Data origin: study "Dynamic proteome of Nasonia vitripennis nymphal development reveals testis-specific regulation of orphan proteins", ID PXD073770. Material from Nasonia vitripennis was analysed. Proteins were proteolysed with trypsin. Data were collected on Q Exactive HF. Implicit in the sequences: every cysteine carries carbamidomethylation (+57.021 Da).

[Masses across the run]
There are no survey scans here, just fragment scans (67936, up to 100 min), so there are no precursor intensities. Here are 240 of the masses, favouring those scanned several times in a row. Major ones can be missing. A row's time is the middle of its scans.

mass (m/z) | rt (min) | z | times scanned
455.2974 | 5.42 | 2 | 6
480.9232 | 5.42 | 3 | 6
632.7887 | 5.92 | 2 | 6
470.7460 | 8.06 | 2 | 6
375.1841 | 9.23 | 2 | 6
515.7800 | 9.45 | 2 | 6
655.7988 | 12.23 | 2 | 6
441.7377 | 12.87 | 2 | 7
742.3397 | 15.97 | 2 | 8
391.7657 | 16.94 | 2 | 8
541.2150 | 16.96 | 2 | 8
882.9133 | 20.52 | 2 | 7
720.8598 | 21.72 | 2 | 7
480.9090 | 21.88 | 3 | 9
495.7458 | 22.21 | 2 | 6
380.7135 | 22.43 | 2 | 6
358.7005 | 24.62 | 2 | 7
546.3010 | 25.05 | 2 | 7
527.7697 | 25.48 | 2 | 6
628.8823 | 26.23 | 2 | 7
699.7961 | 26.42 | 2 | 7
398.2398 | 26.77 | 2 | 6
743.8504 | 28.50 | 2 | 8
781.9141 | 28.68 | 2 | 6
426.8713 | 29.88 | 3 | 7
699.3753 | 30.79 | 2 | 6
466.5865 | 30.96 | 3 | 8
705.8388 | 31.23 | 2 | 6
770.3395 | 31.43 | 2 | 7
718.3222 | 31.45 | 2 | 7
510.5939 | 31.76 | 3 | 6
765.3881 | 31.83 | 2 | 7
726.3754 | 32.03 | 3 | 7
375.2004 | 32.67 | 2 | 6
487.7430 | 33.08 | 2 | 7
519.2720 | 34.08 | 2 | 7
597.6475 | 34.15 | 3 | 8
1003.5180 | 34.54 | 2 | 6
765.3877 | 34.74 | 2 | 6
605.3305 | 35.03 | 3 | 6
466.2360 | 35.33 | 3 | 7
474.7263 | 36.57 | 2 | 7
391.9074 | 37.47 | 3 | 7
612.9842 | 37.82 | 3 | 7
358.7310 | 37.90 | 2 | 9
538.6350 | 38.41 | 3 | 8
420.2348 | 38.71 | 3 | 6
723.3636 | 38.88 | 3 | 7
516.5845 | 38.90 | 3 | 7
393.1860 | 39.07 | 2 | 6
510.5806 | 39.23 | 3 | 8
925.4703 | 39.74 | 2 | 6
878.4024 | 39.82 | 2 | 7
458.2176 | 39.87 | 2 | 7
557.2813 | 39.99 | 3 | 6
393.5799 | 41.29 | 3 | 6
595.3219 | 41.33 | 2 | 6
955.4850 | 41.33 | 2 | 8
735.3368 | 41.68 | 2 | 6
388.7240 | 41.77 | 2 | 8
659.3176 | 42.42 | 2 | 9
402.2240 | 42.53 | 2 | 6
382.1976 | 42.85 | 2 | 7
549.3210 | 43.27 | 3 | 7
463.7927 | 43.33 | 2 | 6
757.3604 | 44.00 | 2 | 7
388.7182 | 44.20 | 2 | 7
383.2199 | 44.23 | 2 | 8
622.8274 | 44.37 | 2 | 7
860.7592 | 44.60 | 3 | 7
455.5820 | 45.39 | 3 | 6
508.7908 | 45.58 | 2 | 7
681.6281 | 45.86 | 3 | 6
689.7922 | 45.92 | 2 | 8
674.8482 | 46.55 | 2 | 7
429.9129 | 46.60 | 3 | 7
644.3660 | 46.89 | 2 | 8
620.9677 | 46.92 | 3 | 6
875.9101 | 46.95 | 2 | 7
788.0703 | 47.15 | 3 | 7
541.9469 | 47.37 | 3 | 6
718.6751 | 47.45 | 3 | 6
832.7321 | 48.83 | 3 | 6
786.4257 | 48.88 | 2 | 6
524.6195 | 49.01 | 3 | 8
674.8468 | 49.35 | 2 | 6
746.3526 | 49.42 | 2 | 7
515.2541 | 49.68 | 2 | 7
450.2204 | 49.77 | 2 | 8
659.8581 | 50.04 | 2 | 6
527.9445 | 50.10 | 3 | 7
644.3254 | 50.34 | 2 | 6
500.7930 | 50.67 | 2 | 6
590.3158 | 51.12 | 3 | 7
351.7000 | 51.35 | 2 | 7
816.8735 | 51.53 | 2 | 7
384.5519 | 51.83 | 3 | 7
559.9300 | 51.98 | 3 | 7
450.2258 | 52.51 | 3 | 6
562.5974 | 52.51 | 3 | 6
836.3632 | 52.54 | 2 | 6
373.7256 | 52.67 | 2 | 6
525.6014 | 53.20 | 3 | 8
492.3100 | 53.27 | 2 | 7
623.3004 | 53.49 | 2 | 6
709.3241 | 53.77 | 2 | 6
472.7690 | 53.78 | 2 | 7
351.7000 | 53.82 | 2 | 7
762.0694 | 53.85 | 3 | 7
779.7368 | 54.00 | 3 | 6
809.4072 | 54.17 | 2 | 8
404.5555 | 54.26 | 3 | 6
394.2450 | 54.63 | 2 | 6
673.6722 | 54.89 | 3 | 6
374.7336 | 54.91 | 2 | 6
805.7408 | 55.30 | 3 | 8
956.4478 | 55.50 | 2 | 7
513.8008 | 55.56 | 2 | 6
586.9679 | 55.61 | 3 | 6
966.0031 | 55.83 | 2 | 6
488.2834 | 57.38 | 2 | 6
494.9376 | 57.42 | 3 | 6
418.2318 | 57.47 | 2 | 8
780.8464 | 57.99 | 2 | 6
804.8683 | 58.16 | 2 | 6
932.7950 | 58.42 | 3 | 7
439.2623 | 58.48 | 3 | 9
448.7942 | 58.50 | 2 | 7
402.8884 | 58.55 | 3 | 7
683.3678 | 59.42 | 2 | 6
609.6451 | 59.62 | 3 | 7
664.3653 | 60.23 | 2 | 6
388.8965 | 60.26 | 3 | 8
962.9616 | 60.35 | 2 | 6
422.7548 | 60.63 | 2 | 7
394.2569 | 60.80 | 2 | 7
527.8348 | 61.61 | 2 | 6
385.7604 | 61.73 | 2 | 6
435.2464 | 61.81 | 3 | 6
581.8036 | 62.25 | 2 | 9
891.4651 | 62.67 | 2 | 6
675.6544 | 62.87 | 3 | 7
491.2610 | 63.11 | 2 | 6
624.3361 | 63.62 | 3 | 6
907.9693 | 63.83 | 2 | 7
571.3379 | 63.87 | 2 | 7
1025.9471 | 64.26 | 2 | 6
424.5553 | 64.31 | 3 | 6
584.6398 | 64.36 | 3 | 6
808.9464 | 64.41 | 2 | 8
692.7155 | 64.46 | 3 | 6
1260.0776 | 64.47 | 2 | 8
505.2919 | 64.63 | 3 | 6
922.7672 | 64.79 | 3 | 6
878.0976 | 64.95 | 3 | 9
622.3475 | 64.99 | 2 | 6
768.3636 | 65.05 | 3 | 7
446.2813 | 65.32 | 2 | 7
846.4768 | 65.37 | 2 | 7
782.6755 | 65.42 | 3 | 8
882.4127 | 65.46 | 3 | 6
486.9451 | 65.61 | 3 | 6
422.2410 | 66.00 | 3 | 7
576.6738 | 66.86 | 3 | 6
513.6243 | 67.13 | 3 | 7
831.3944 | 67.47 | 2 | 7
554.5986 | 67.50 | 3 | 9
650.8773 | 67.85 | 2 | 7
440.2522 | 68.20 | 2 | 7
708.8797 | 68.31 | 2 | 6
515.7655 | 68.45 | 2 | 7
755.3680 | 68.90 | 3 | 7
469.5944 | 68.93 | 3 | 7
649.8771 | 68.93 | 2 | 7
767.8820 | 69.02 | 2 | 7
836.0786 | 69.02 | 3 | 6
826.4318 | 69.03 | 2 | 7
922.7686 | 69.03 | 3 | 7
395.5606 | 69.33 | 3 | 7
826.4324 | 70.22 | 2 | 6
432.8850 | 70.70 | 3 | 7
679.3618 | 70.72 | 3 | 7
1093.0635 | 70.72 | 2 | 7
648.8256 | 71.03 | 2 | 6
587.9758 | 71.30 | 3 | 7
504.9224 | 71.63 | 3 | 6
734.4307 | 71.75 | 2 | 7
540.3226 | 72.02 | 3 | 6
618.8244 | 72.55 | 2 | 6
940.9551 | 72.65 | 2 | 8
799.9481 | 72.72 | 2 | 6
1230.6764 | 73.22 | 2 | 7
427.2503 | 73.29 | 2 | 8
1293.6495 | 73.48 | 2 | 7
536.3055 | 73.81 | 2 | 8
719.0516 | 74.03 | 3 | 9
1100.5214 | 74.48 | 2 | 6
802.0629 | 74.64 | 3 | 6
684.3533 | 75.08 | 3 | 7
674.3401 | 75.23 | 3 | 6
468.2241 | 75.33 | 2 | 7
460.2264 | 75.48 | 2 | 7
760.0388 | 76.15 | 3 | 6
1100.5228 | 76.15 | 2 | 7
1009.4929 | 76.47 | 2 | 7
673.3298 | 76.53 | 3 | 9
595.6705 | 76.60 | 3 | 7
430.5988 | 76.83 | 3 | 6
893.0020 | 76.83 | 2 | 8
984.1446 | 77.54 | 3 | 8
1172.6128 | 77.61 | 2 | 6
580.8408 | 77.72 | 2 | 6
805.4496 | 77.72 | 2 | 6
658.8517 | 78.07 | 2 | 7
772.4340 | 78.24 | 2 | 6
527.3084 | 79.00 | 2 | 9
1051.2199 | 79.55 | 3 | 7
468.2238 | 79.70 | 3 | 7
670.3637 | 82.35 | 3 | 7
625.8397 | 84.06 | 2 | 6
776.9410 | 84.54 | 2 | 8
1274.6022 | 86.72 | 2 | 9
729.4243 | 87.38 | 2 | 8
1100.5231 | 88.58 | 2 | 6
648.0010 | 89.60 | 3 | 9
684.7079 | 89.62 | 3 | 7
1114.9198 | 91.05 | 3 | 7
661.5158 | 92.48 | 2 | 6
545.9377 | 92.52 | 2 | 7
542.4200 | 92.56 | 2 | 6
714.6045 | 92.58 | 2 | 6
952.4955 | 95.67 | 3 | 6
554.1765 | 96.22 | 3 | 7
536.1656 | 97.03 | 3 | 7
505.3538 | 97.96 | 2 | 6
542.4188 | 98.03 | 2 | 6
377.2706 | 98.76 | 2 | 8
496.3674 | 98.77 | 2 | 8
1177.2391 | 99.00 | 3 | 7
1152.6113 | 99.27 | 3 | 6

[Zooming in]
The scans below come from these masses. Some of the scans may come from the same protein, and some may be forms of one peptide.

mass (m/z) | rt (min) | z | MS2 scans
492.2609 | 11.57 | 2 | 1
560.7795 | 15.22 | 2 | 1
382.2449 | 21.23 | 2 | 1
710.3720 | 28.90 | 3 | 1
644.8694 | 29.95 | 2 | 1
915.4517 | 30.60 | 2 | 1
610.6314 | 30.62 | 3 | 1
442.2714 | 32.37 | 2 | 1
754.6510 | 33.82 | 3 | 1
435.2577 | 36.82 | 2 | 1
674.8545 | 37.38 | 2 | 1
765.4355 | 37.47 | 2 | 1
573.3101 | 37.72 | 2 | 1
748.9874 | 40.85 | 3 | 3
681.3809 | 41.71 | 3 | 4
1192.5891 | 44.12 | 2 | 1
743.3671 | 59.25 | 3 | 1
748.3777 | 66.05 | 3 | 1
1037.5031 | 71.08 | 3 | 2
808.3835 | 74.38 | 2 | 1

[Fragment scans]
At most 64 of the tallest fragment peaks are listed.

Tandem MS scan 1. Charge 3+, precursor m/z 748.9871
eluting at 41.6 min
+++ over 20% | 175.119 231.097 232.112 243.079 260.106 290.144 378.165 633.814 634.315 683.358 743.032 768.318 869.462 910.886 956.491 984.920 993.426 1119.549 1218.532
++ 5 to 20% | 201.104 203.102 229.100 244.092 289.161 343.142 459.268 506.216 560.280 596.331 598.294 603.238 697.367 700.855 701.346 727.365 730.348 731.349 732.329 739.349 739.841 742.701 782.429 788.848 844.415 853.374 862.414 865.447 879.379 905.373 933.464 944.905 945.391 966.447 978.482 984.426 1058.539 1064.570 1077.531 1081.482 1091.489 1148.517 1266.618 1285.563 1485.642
Annotation:
768.318 y6
905.373 y7 +H
1148.517 y9 +KD
1285.563 y10 +H
1485.642 y12 +AE
879.379 y15^2 +NSA
944.905 y16^2 +M
993.426 y17^2 +P
260.106 b2 +VC
984.426 y17-18^2
984.920 y17-17^2
232.112 a2
343.142 int(PMN)
603.238 int(PFNED)
Peptide candidates: {"VCPMNSAAEHKDHPFNEDF": "90%"}
From: NADP-dependent oxidoreductase domain-containing protein (A0A7M6W5M5)

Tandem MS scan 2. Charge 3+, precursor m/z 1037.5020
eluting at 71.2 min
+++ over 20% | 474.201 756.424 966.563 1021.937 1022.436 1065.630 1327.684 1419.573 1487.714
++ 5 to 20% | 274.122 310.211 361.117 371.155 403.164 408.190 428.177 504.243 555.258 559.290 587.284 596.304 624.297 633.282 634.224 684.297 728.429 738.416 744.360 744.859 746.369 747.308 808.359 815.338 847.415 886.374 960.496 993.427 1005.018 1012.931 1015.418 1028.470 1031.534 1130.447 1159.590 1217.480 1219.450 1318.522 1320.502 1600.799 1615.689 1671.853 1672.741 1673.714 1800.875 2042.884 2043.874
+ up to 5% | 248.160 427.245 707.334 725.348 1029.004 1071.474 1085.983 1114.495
Annotation:
248.160 y2 +TK
596.304 y5 +YNA
1615.689 y14
1028.470 b9
Peptide candidates: {"SEPDNSLREILKLPSTENFDNDYNATK": "50%"}
From: BRCT domain-containing protein (A0A7M7M2N3), if the peptide is right

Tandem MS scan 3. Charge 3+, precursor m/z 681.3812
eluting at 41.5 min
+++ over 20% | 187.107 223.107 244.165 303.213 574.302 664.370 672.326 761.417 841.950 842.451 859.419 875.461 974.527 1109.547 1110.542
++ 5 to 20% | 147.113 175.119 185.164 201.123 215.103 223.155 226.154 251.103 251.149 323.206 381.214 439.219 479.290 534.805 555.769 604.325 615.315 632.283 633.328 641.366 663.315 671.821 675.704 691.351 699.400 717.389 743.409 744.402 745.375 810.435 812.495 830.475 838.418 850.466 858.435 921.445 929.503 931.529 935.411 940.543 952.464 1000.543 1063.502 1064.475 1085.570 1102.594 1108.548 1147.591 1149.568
Annotation: nothing assigned
Peptide candidates: no reliable match

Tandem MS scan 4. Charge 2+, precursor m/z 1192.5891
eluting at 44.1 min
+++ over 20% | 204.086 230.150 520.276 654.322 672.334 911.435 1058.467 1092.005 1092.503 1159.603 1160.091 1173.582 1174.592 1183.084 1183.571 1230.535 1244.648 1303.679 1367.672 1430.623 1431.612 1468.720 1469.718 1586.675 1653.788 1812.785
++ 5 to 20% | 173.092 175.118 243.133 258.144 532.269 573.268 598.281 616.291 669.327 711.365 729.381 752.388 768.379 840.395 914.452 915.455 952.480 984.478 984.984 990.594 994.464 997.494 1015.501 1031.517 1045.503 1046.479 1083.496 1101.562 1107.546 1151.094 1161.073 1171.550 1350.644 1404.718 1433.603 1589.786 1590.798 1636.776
Annotation:
175.118 y1 +R
672.334 y6
1173.582 y10
1468.720 b14
654.322 y6-18
768.379 y7-17
1183.571 prec-18^2
1174.592 y10+i
1469.718 b14+i
Peptide candidates: {"SVGKIPDPSSENEKMIMSAAHR": "35%"}
From: BRCT domain-containing protein (A0A7M7M2N3), if the peptide is right
Another precursor seems to contribute: TALEGSGLGQTPVIM[+15.9949]AGNHEQQK, charge 2, m/z 1191.60; its peaks: b2 173.092, y4 532.269, b7 616.291, y5 669.327, b8 729.381, y7 840.395, y8 911.435, b10 914.452, b11 1015.501, y9 1058.467, y10 1171.550, y12 1367.672

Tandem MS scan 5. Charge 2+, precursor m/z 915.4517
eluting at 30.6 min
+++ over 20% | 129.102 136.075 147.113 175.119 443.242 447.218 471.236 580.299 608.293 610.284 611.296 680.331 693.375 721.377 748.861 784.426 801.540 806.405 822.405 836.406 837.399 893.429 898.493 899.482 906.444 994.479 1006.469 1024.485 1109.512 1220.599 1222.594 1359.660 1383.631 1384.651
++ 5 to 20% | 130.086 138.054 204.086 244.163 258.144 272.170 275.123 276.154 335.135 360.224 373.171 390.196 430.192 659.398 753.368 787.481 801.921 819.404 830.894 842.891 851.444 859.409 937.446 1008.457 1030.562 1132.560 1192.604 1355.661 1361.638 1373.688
Annotation:
147.113 y1 +K
276.154 y2 +E
390.196 y3 +N
447.218 y4 +G
610.284 y5 +Y
806.405 y7 +PV
893.429 y8 +S
994.479 y9 +T
1109.512 y10 +D
1222.594 y11 +I
1359.660 y12 +H
680.331 y12^2
748.861 y13^2 +H
471.236 b4
608.293 b5 +H
721.377 b6 +I
836.406 b7 +D
937.446 b8 +T
1024.485 b9 +S
1220.599 b11 +PV
129.102 y1-18
130.086 y1-17
258.144 y2-18
373.171 y3-17
430.192 y4-17
1006.469 b9-18
443.242 a4
580.299 a5
1192.604 a11
906.444 prec-18^2
275.123 int(HH)
335.135 int(YGN)
136.075 imm Y
Peptide candidates: {"IGYHHIDTSPVYGNEK": "90%"}
From: NADP-dependent oxidoreductase domain-containing protein (A0A7M6W5M5)

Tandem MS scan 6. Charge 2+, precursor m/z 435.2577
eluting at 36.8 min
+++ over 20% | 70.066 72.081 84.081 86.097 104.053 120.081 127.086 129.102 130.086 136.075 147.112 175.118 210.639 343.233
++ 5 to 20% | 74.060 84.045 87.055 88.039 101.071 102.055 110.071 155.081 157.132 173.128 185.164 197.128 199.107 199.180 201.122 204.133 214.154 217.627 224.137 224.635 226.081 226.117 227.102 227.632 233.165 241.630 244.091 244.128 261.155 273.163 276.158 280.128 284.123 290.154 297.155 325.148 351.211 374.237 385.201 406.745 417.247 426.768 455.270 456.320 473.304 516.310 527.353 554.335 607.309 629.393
Annotation:
147.112 y1 +K
261.155 y2 +N
374.237 y3 +L
473.304 y4 +V
406.745 y7^2 +PEL
155.081 b2 +GP
284.123 b3 +E
129.102 y1-18
130.086 y1-17
244.128 y2-17
127.086 a2
70.066 imm P
72.081 imm V
84.045 imm E-18
84.081 imm K-17
86.097 imm L/I
87.055 imm N
102.055 imm E
Peptide candidates: {"GPELVLNK": "95%"}
From: Large ribosomal subunit protein uL16m (100114348, A0A7M7GHQ0)

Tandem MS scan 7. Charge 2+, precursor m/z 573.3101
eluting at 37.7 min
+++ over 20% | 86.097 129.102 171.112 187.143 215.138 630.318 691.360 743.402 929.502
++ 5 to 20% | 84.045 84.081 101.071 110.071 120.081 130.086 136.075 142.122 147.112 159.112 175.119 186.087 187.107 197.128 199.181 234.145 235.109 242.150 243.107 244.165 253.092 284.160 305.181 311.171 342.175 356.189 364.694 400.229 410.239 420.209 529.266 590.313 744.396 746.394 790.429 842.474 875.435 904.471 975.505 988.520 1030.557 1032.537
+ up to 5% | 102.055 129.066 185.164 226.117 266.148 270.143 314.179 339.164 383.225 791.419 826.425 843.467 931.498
Annotation:
147.112 y1 +K
234.145 y2 +S
305.181 y3 +A
420.209 y4 +D
590.313 y6 +GL
691.360 y7 +T
790.429 y8 +V
904.471 y9 +N
975.505 y10 +A
1032.537 y11 +G
171.112 b2 +IG
242.150 b3 +A
356.189 b4 +N
129.102 y1-18
130.086 y1-17
339.164 b4-17
243.107 int(GAN)
342.175 int(GANV)
84.081 imm K-17
86.097 imm L/I
Peptide candidates: {"IGANVTGLDASK": "99%"}
From: Ubiquinone biosynthesis O-methyltransferase, mitochondrial (100119297, A0A7M7GD95)

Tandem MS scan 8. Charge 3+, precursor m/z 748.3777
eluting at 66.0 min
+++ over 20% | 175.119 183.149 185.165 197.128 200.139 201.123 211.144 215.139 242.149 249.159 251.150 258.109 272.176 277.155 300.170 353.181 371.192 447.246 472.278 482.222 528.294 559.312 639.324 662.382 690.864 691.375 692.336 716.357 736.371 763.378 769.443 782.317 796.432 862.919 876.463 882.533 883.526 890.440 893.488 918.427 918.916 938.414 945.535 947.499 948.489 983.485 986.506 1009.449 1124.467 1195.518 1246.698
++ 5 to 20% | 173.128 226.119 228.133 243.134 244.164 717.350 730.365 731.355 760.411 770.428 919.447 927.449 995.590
Annotation:
472.278 y4
559.312 y5 +S
692.336 y12^2
862.919 y15^2 +NNL
983.485 y17^2 +IQ
277.155 b2 +YI
918.427 y16-17^2
249.159 a2
Peptide candidates: {"YIIQNNLGGCHNWISPIDK with an M+1 precursor": "75%"}
From: Large ribosomal subunit protein uL16m (100114348, A0A7M7GHQ0), if the peptide is right

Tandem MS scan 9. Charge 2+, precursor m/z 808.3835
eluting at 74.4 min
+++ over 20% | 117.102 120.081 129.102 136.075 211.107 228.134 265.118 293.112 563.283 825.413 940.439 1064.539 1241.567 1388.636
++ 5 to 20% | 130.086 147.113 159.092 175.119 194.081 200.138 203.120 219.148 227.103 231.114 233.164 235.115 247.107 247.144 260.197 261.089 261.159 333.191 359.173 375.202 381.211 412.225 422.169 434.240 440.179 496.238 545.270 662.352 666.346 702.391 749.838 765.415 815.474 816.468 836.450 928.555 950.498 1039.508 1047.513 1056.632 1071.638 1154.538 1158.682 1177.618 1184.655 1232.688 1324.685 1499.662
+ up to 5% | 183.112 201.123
Annotation:
147.113 y1 +K
333.191 y2 +W
434.240 y3 +T
563.283 y4 +E
662.352 y5 +V
825.413 y6 +Y
940.439 y7 +D
1039.508 y8 +V
1154.538 y9 +D
1241.567 y10 +S
1388.636 y11 +F
228.134 b2 +VQ
375.202 b3 +F
129.102 y1-18
130.086 y1-17
545.270 y4-18
1499.662 y12-17
749.838 y12-18^2
211.107 b2-17
200.138 a2
120.081 imm F
136.075 imm Y
159.092 imm W
Peptide candidates: {"VQFSDVDYVETWK": "99%"}
From: NADP-dependent oxidoreductase domain-containing protein (A0A7M6W5M5)
Another precursor seems to contribute: EYFINNAVAVDSFK, charge 2, m/z 808.90; its peaks: b2 293.112, y3 381.211, b3 440.179, y4 496.238, y6 666.346, y7 765.415, y8 836.450, y9 950.498, y10 1064.539, y11 1177.618, y12 1324.685

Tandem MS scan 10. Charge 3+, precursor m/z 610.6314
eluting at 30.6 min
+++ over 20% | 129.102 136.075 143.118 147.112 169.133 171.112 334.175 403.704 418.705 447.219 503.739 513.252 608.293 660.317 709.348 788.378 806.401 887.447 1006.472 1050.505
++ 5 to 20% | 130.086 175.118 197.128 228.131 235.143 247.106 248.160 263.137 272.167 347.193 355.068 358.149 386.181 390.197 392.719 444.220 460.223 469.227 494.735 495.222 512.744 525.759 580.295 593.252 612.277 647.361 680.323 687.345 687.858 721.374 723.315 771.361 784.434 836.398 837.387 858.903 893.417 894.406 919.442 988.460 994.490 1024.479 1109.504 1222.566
The same neutral mass as scan 5, at another charge and at about the same time. The peaks in common include that scan's b7, b9, y1, y3, y4, y7, y10 and y12^2.
Annotation:
147.112 y1 +K
390.197 y3 +NE
447.219 y4 +G
709.348 y6 +VY
806.401 y7 +P
403.704 y7^2
1109.504 y10 +DTS
680.323 y12^2 +HI
858.903 y15^2 +GYH
171.112 b2 +IG
334.175 b3 +Y
608.293 b5 +HH
721.374 b6 +I
836.398 b7 +D
418.705 b7^2
469.227 b8^2 +T
1024.479 b9 +S
512.744 b9^2
129.102 y1-18
130.086 y1-17
593.252 y5-17
919.442 b8-18
460.223 b8-18^2
1006.472 b9-18
503.739 b9-18^2
143.118 a2
580.295 a5
169.133 int(PV-28)
197.128 int(PV)
235.143 int(VY-28)
263.137 int(VY)
358.149 int(GYH)
136.075 imm Y
Peptide candidates: {"IGYHHIDTSPVYGNEK": "99%"}
From: NADP-dependent oxidoreductase domain-containing protein (A0A7M6W5M5)

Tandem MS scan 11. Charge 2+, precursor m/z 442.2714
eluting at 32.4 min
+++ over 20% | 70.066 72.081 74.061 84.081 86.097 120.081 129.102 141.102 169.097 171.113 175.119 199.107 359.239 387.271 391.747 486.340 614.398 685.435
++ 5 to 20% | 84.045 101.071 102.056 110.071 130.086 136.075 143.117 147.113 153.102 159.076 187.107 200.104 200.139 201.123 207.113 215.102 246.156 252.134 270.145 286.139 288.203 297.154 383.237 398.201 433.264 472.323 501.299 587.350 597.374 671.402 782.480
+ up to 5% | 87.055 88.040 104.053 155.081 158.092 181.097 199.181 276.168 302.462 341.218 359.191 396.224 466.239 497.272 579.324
Annotation:
175.119 y1 +R
288.203 y2 +L
387.271 y3 +V
486.340 y4 +V
614.398 y5 +Q
685.435 y6 +A
782.480 y7 +P
391.747 y7^2
199.107 b2 +TP
270.145 b3 +A
398.201 b4 +Q
497.272 b5 +V
158.092 y1-17
597.374 y5-17
383.237 y7-17^2
181.097 b2-18
252.134 b3-18
74.061 a1
171.113 a2
433.264 prec-18^2
141.102 int(PA-28)
169.097 int(PA)
200.104 int(AQ)
297.154 int(PAQ)
396.224 int(PAQV)
70.066 imm P
72.081 imm V
84.045 imm Q-17
86.097 imm L/I
101.071 imm Q
Peptide candidates: {"TPAQVVLR": "99%"}
From: NADP-dependent oxidoreductase domain-containing protein (A0A7M6W5M5)

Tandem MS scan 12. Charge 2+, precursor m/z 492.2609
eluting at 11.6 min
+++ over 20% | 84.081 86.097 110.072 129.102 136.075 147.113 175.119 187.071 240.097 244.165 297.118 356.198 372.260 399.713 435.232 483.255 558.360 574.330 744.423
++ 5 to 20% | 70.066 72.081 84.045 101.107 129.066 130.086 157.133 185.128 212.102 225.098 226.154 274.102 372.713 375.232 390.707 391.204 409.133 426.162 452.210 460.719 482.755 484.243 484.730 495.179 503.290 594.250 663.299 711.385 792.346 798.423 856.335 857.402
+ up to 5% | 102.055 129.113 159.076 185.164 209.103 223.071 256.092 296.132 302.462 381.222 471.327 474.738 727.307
Annotation:
147.113 y1 +K
244.165 y2 +P
372.260 y3 +K
471.327 y4 +V
558.360 y5 +S
744.423 y7 +GE
372.713 y7^2
240.097 b2 +[-17.0265]-QQ
297.118 b3 +G
426.162 b4 +E
129.102 y1-18
130.086 y1-17
226.154 y2-18
223.071 b2-17
409.133 b4-17
495.179 b5-18
594.250 b6-18
84.045 a1
212.102 a2
483.255 prec-18^2
256.092 int(GES-18)
274.102 int(GES)
70.066 imm P
72.081 imm V
84.081 imm K-17
101.107 imm K
102.055 imm E
Peptide candidates: {"[-17.0265]-QQGESVKPK": "99%"}
From: Ubiquinone biosynthesis O-methyltransferase, mitochondrial (100119297, A0A7M7GD95)

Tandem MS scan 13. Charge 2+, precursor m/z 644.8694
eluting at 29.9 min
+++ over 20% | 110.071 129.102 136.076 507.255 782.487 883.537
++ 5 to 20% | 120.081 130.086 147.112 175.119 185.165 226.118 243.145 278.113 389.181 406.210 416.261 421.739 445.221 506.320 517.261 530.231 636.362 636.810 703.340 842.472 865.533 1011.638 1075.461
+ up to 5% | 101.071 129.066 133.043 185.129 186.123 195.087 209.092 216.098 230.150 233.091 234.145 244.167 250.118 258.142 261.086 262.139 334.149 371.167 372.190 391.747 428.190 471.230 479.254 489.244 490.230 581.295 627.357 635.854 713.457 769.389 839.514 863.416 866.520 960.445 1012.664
Against scan 11, this peptide measures about 405.20 Da heavier. The peaks in common include that scan's y1, y7 and y7^2.
Annotation:
175.119 y1 +R
782.487 y7
391.747 y7^2
883.537 y8 +T
1011.638 y9 +K
506.320 y9^2
278.113 b2 +YN
406.210 b3 +K
507.255 b4 +T
261.086 b2-17
389.181 b3-17
489.244 b4-18
490.230 b4-17
250.118 a2
636.362 prec-17^2
230.150 int(KT)
243.145 int(NK)
101.071 imm Q
136.076 imm Y
Peptide candidates: {"YNKTPAQVVLR": "90%"}
From: NADP-dependent oxidoreductase domain-containing protein (A0A7M6W5M5)
Another precursor seems to contribute: TNDEQWPGESK, charge 2, m/z 645.78; its peaks: y1 147.112, b2 216.098, y2 234.145, y5 517.261, y6 703.340, y8 960.445, y9 1075.461

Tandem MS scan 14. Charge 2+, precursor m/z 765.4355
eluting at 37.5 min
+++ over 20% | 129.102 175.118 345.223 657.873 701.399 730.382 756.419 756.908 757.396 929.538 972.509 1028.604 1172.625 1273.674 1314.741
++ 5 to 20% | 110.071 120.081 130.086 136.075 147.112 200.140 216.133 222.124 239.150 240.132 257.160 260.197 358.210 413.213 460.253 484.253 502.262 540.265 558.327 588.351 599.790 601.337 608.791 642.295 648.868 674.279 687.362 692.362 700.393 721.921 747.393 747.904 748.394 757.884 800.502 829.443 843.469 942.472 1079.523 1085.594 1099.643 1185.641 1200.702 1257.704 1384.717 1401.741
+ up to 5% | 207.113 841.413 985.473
Annotation:
175.118 y1 +R
345.223 y3 +AV
460.253 y4 +D
588.351 y5 +K
800.502 y7 +VI
929.538 y8 +E
1028.604 y9 +V
1099.643 y10 +A
1200.702 y11 +T
1257.704 y12 +G
1314.741 y13 +G
657.873 y13^2
721.921 y14^2 +K
216.133 b2 +SK
502.262 b6
601.337 b7 +V
730.382 b8 +E
829.443 b9 +V
1185.641 b12 +IKD
257.160 y2-17
648.868 y13-18^2
413.213 b5-18
484.253 b6-18
756.419 prec-18^2
756.908 prec-17^2
Peptide candidates: {"SKGGTAVEVIKDAVR": "99%"}
From: NADP-dependent oxidoreductase domain-containing protein (A0A7M6W5M5)
Another precursor seems to contribute: KQTSIEIEQLNAR, charge 2, m/z 765.42; its peaks: b3 358.210, b5 558.327, y7 843.469, y8 972.509, y9 1085.594, y10 1172.625, y11 1273.674, y12 1401.741

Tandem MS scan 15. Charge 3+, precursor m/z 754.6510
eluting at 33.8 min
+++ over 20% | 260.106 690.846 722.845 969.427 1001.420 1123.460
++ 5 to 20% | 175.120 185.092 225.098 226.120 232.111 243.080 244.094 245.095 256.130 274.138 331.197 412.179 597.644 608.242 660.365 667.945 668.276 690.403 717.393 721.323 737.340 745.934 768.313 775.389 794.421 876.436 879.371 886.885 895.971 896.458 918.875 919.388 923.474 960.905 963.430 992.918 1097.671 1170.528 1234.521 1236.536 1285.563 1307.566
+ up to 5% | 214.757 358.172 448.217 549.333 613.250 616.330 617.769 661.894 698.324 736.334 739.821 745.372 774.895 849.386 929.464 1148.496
Annotation:
768.313 y6
1148.496 y9 +KDH
1285.563 y10 +H
879.371 y15^2
1001.420 y17^2 +PM[+15.9949]
667.945 y17^3
260.106 b2 +VC
969.427 y17-64^2
992.918 y17-17^2
232.111 a2
668.276 y17^3+i
Peptide candidates: {"VCPM[+15.9949]NSAAEHKDHPFNEDF with an M+1 precursor": "85%"}
From: NADP-dependent oxidoreductase domain-containing protein (A0A7M6W5M5)

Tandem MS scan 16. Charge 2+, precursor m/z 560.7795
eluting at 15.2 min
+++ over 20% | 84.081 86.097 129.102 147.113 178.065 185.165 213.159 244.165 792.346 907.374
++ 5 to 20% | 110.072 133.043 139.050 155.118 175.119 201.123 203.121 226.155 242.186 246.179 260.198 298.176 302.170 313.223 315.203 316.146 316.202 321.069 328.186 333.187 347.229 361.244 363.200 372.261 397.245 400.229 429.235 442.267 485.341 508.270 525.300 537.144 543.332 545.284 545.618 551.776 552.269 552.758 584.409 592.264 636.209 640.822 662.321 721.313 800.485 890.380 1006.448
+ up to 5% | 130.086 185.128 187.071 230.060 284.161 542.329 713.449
Annotation:
147.113 y1 +K
244.165 y2 +P
372.261 y3 +K
485.341 y4 +L
584.409 y5 +V
713.449 y6 +E
800.485 y7 +S
321.069 b2 +CC
537.144 b4 +SE
636.209 b5 +V
129.102 y1-18
130.086 y1-17
226.155 y2-18
133.043 a1
551.776 prec-18^2
552.269 prec-17^2
429.235 int(SEVL)
84.081 imm K-17
86.097 imm L/I
Peptide candidates: {"CCSEVLKPK": "99%"}
From: Ubiquinone biosynthesis O-methyltransferase, mitochondrial (100119297, A0A7M7GD95)
Another precursor seems to contribute: IVDAENDSTR, charge 2, m/z 560.27; its peaks: y1 175.119, b2 213.159, b3 328.186, y3 363.200, y5 592.264, y6 721.313, y7 792.346, y8 907.374, y9 1006.448

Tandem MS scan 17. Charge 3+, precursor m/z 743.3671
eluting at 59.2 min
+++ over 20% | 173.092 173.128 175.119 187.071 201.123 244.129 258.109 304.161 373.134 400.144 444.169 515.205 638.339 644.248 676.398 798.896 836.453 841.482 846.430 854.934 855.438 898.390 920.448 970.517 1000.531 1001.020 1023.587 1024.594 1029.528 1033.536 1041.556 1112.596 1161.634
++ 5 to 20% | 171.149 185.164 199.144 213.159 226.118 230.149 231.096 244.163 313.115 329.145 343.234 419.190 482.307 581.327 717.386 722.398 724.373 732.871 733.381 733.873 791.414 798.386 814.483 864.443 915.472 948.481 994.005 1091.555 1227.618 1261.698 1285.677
Annotation: nothing assigned
Peptide candidates: unassigned

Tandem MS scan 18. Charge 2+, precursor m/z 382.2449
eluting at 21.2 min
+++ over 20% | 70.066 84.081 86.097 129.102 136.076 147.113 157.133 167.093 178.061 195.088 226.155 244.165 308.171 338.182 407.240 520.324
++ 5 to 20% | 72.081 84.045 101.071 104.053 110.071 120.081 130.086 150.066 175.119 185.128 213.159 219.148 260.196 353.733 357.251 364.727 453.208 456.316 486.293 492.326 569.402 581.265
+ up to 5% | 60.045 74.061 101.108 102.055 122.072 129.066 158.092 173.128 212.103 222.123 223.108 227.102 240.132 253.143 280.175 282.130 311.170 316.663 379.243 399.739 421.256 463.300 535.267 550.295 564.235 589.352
Annotation:
147.113 y1 +K
244.165 y2 +P
357.251 y3 +I
456.316 y4 +V
569.402 y5 +I
353.733 y6^2 +H
195.088 b2 +GH
308.171 b3 +I
407.240 b4 +V
520.324 b5 +I
129.102 y1-18
130.086 y1-17
226.155 y2-18
167.093 a2
280.175 a3
379.243 a4
492.326 a5
213.159 int(IV)
463.300 int(HIVI)
70.066 imm P
72.081 imm V
84.081 imm K-17
86.097 imm L/I
101.108 imm K
110.071 imm H
Peptide candidates: {"GHIVIPK": "99%"}
From: NADP-dependent oxidoreductase domain-containing protein (A0A7M6W5M5)

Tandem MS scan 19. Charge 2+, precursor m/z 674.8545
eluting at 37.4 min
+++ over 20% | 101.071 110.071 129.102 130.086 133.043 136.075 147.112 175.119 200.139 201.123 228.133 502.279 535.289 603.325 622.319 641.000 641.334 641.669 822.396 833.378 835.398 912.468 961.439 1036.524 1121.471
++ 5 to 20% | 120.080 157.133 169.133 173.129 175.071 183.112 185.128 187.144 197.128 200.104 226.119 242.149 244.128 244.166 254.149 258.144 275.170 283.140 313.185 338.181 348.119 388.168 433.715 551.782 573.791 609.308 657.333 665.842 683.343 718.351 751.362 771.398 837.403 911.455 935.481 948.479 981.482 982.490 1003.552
Annotation:
147.112 y1 +K
275.170 y2 +Q
535.289 y4 +PY
622.319 y5 +S
751.362 y6 +E
822.396 y7 +A
935.481 y8 +L
1036.524 y9 +T
185.128 b2 +LA
313.185 b3 +Q
129.102 y1-18
130.086 y1-17
258.144 y2-17
573.791 y10-18^2
609.308 y11-18^2
157.133 a2
665.842 prec-18^2
101.071 imm Q
136.075 imm Y
Peptide candidates: {"LAQTLAESPYQK": "90%"}
From: All trans-polyprenyl-diphosphate synthase PDSS1 (A0A7M7R3L8)
Another precursor seems to contribute: NLCQDDTPMVR, charge 2, m/z 674.80; its peaks: y1 175.119, b2 228.133, y4 502.279, y5 603.325, y6 718.351, y7 833.378, y8 961.439, y9 1121.471

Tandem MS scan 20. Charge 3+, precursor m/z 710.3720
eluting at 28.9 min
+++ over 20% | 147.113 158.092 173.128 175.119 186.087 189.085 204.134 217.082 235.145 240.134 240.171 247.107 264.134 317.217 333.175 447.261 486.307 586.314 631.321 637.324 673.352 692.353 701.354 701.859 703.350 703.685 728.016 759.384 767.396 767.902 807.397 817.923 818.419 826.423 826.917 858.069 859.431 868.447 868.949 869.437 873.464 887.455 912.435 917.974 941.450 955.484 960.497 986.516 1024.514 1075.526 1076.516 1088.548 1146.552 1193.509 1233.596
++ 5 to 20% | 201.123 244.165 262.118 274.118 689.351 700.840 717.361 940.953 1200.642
Annotation:
147.113 y1 +K
486.307 y4 +PNK
986.516 y8
1200.642 y10 +TI
767.396 y13^2 +TTM
817.923 y14^2 +T
868.447 y15^2 +T
917.974 y16^2 +V
869.437 b15^2
235.145 y4-17^2
859.431 y15-18^2
274.118 b2-18
264.134 a2
703.350 prec-18^3
703.685 prec-17^3
767.902 y13^2+i
818.419 y14^2+i
868.949 y15^2+i
Peptide candidates: {"QYVTTTTMTINEKEPNKK with an M+3 precursor": "99%"}
From: Uncharacterized protein (A0A7M7HG71)

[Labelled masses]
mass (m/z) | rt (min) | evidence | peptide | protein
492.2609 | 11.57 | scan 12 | [-17.0265]-QQGESVKPK | Ubiquinone biosynthesis O-methyltransferase, mitochondrial (A0A7M7GD95)
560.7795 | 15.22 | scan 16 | CCSEVLKPK | Ubiquinone biosynthesis O-methyltransferase, mitochondrial (A0A7M7GD95)
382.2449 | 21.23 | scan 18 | GHIVIPK | NADP-dependent oxidoreductase domain-containing protein (A0A7M6W5M5)
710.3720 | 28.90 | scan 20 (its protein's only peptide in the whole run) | QYVTTTTMTINEKEPNKK with an M+3 precursor | Uncharacterized protein (A0A7M7HG71) (rests on one peptide)
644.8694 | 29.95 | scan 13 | YNKTPAQVVLR | NADP-dependent oxidoreductase domain-containing protein (A0A7M6W5M5)
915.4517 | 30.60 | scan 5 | IGYHHIDTSPVYGNEK | NADP-dependent oxidoreductase domain-containing protein (A0A7M6W5M5)
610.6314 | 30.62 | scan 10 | IGYHHIDTSPVYGNEK | NADP-dependent oxidoreductase domain-containing protein (A0A7M6W5M5)
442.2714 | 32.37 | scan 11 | TPAQVVLR | NADP-dependent oxidoreductase domain-containing protein (A0A7M6W5M5)
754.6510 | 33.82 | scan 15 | VCPM[+15.9949]NSAAEHKDHPFNEDF with an M+1 precursor | NADP-dependent oxidoreductase domain-containing protein (A0A7M6W5M5)
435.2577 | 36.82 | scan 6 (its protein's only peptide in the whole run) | GPELVLNK | Large ribosomal subunit protein uL16m (A0A7M7GHQ0) (rests on one peptide)
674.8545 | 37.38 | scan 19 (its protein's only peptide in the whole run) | LAQTLAESPYQK | All trans-polyprenyl-diphosphate synthase PDSS1 (A0A7M7R3L8) (rests on one peptide)
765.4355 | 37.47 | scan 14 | SKGGTAVEVIKDAVR | NADP-dependent oxidoreductase domain-containing protein (A0A7M6W5M5)
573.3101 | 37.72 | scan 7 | IGANVTGLDASK | Ubiquinone biosynthesis O-methyltransferase, mitochondrial (A0A7M7GD95)
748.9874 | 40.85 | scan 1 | VCPMNSAAEHKDHPFNEDF | NADP-dependent oxidoreductase domain-containing protein (A0A7M6W5M5)
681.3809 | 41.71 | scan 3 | unknown | -
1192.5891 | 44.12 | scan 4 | SVGKIPDPSSENEKMIMSAAHR (only a guess) | BRCT domain-containing protein (A0A7M7M2N3), if the peptide is right
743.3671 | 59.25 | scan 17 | unknown | -
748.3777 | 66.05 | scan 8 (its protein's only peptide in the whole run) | YIIQNNLGGCHNWISPIDK with an M+1 precursor (uncertain) | Large ribosomal subunit protein uL16m (A0A7M7GHQ0), if the peptide is right (rests on one peptide)
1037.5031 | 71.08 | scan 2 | SEPDNSLREILKLPSTENFDNDYNATK (only a guess) | BRCT domain-containing protein (A0A7M7M2N3), if the peptide is right
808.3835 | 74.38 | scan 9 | VQFSDVDYVETWK | NADP-dependent oxidoreductase domain-containing protein (A0A7M6W5M5)

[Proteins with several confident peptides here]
- Scans 1, 5, 9, 10, 11, 13, 14, 15 and 18: 7 peptides of NADP-dependent oxidoreductase domain-containing protein (A0A7M6W5M5). These scans cover residues 52-82, 160-172, 268-278, 284-290 and 325-343 of its 343 residues.
- Scans 7, 12 and 16: 3 peptides of Ubiquinone biosynthesis O-methyltransferase, mitochondrial (100119297, A0A7M7GD95). These scans cover residues 28-36, 115-126 and 185-193 of its 289 residues.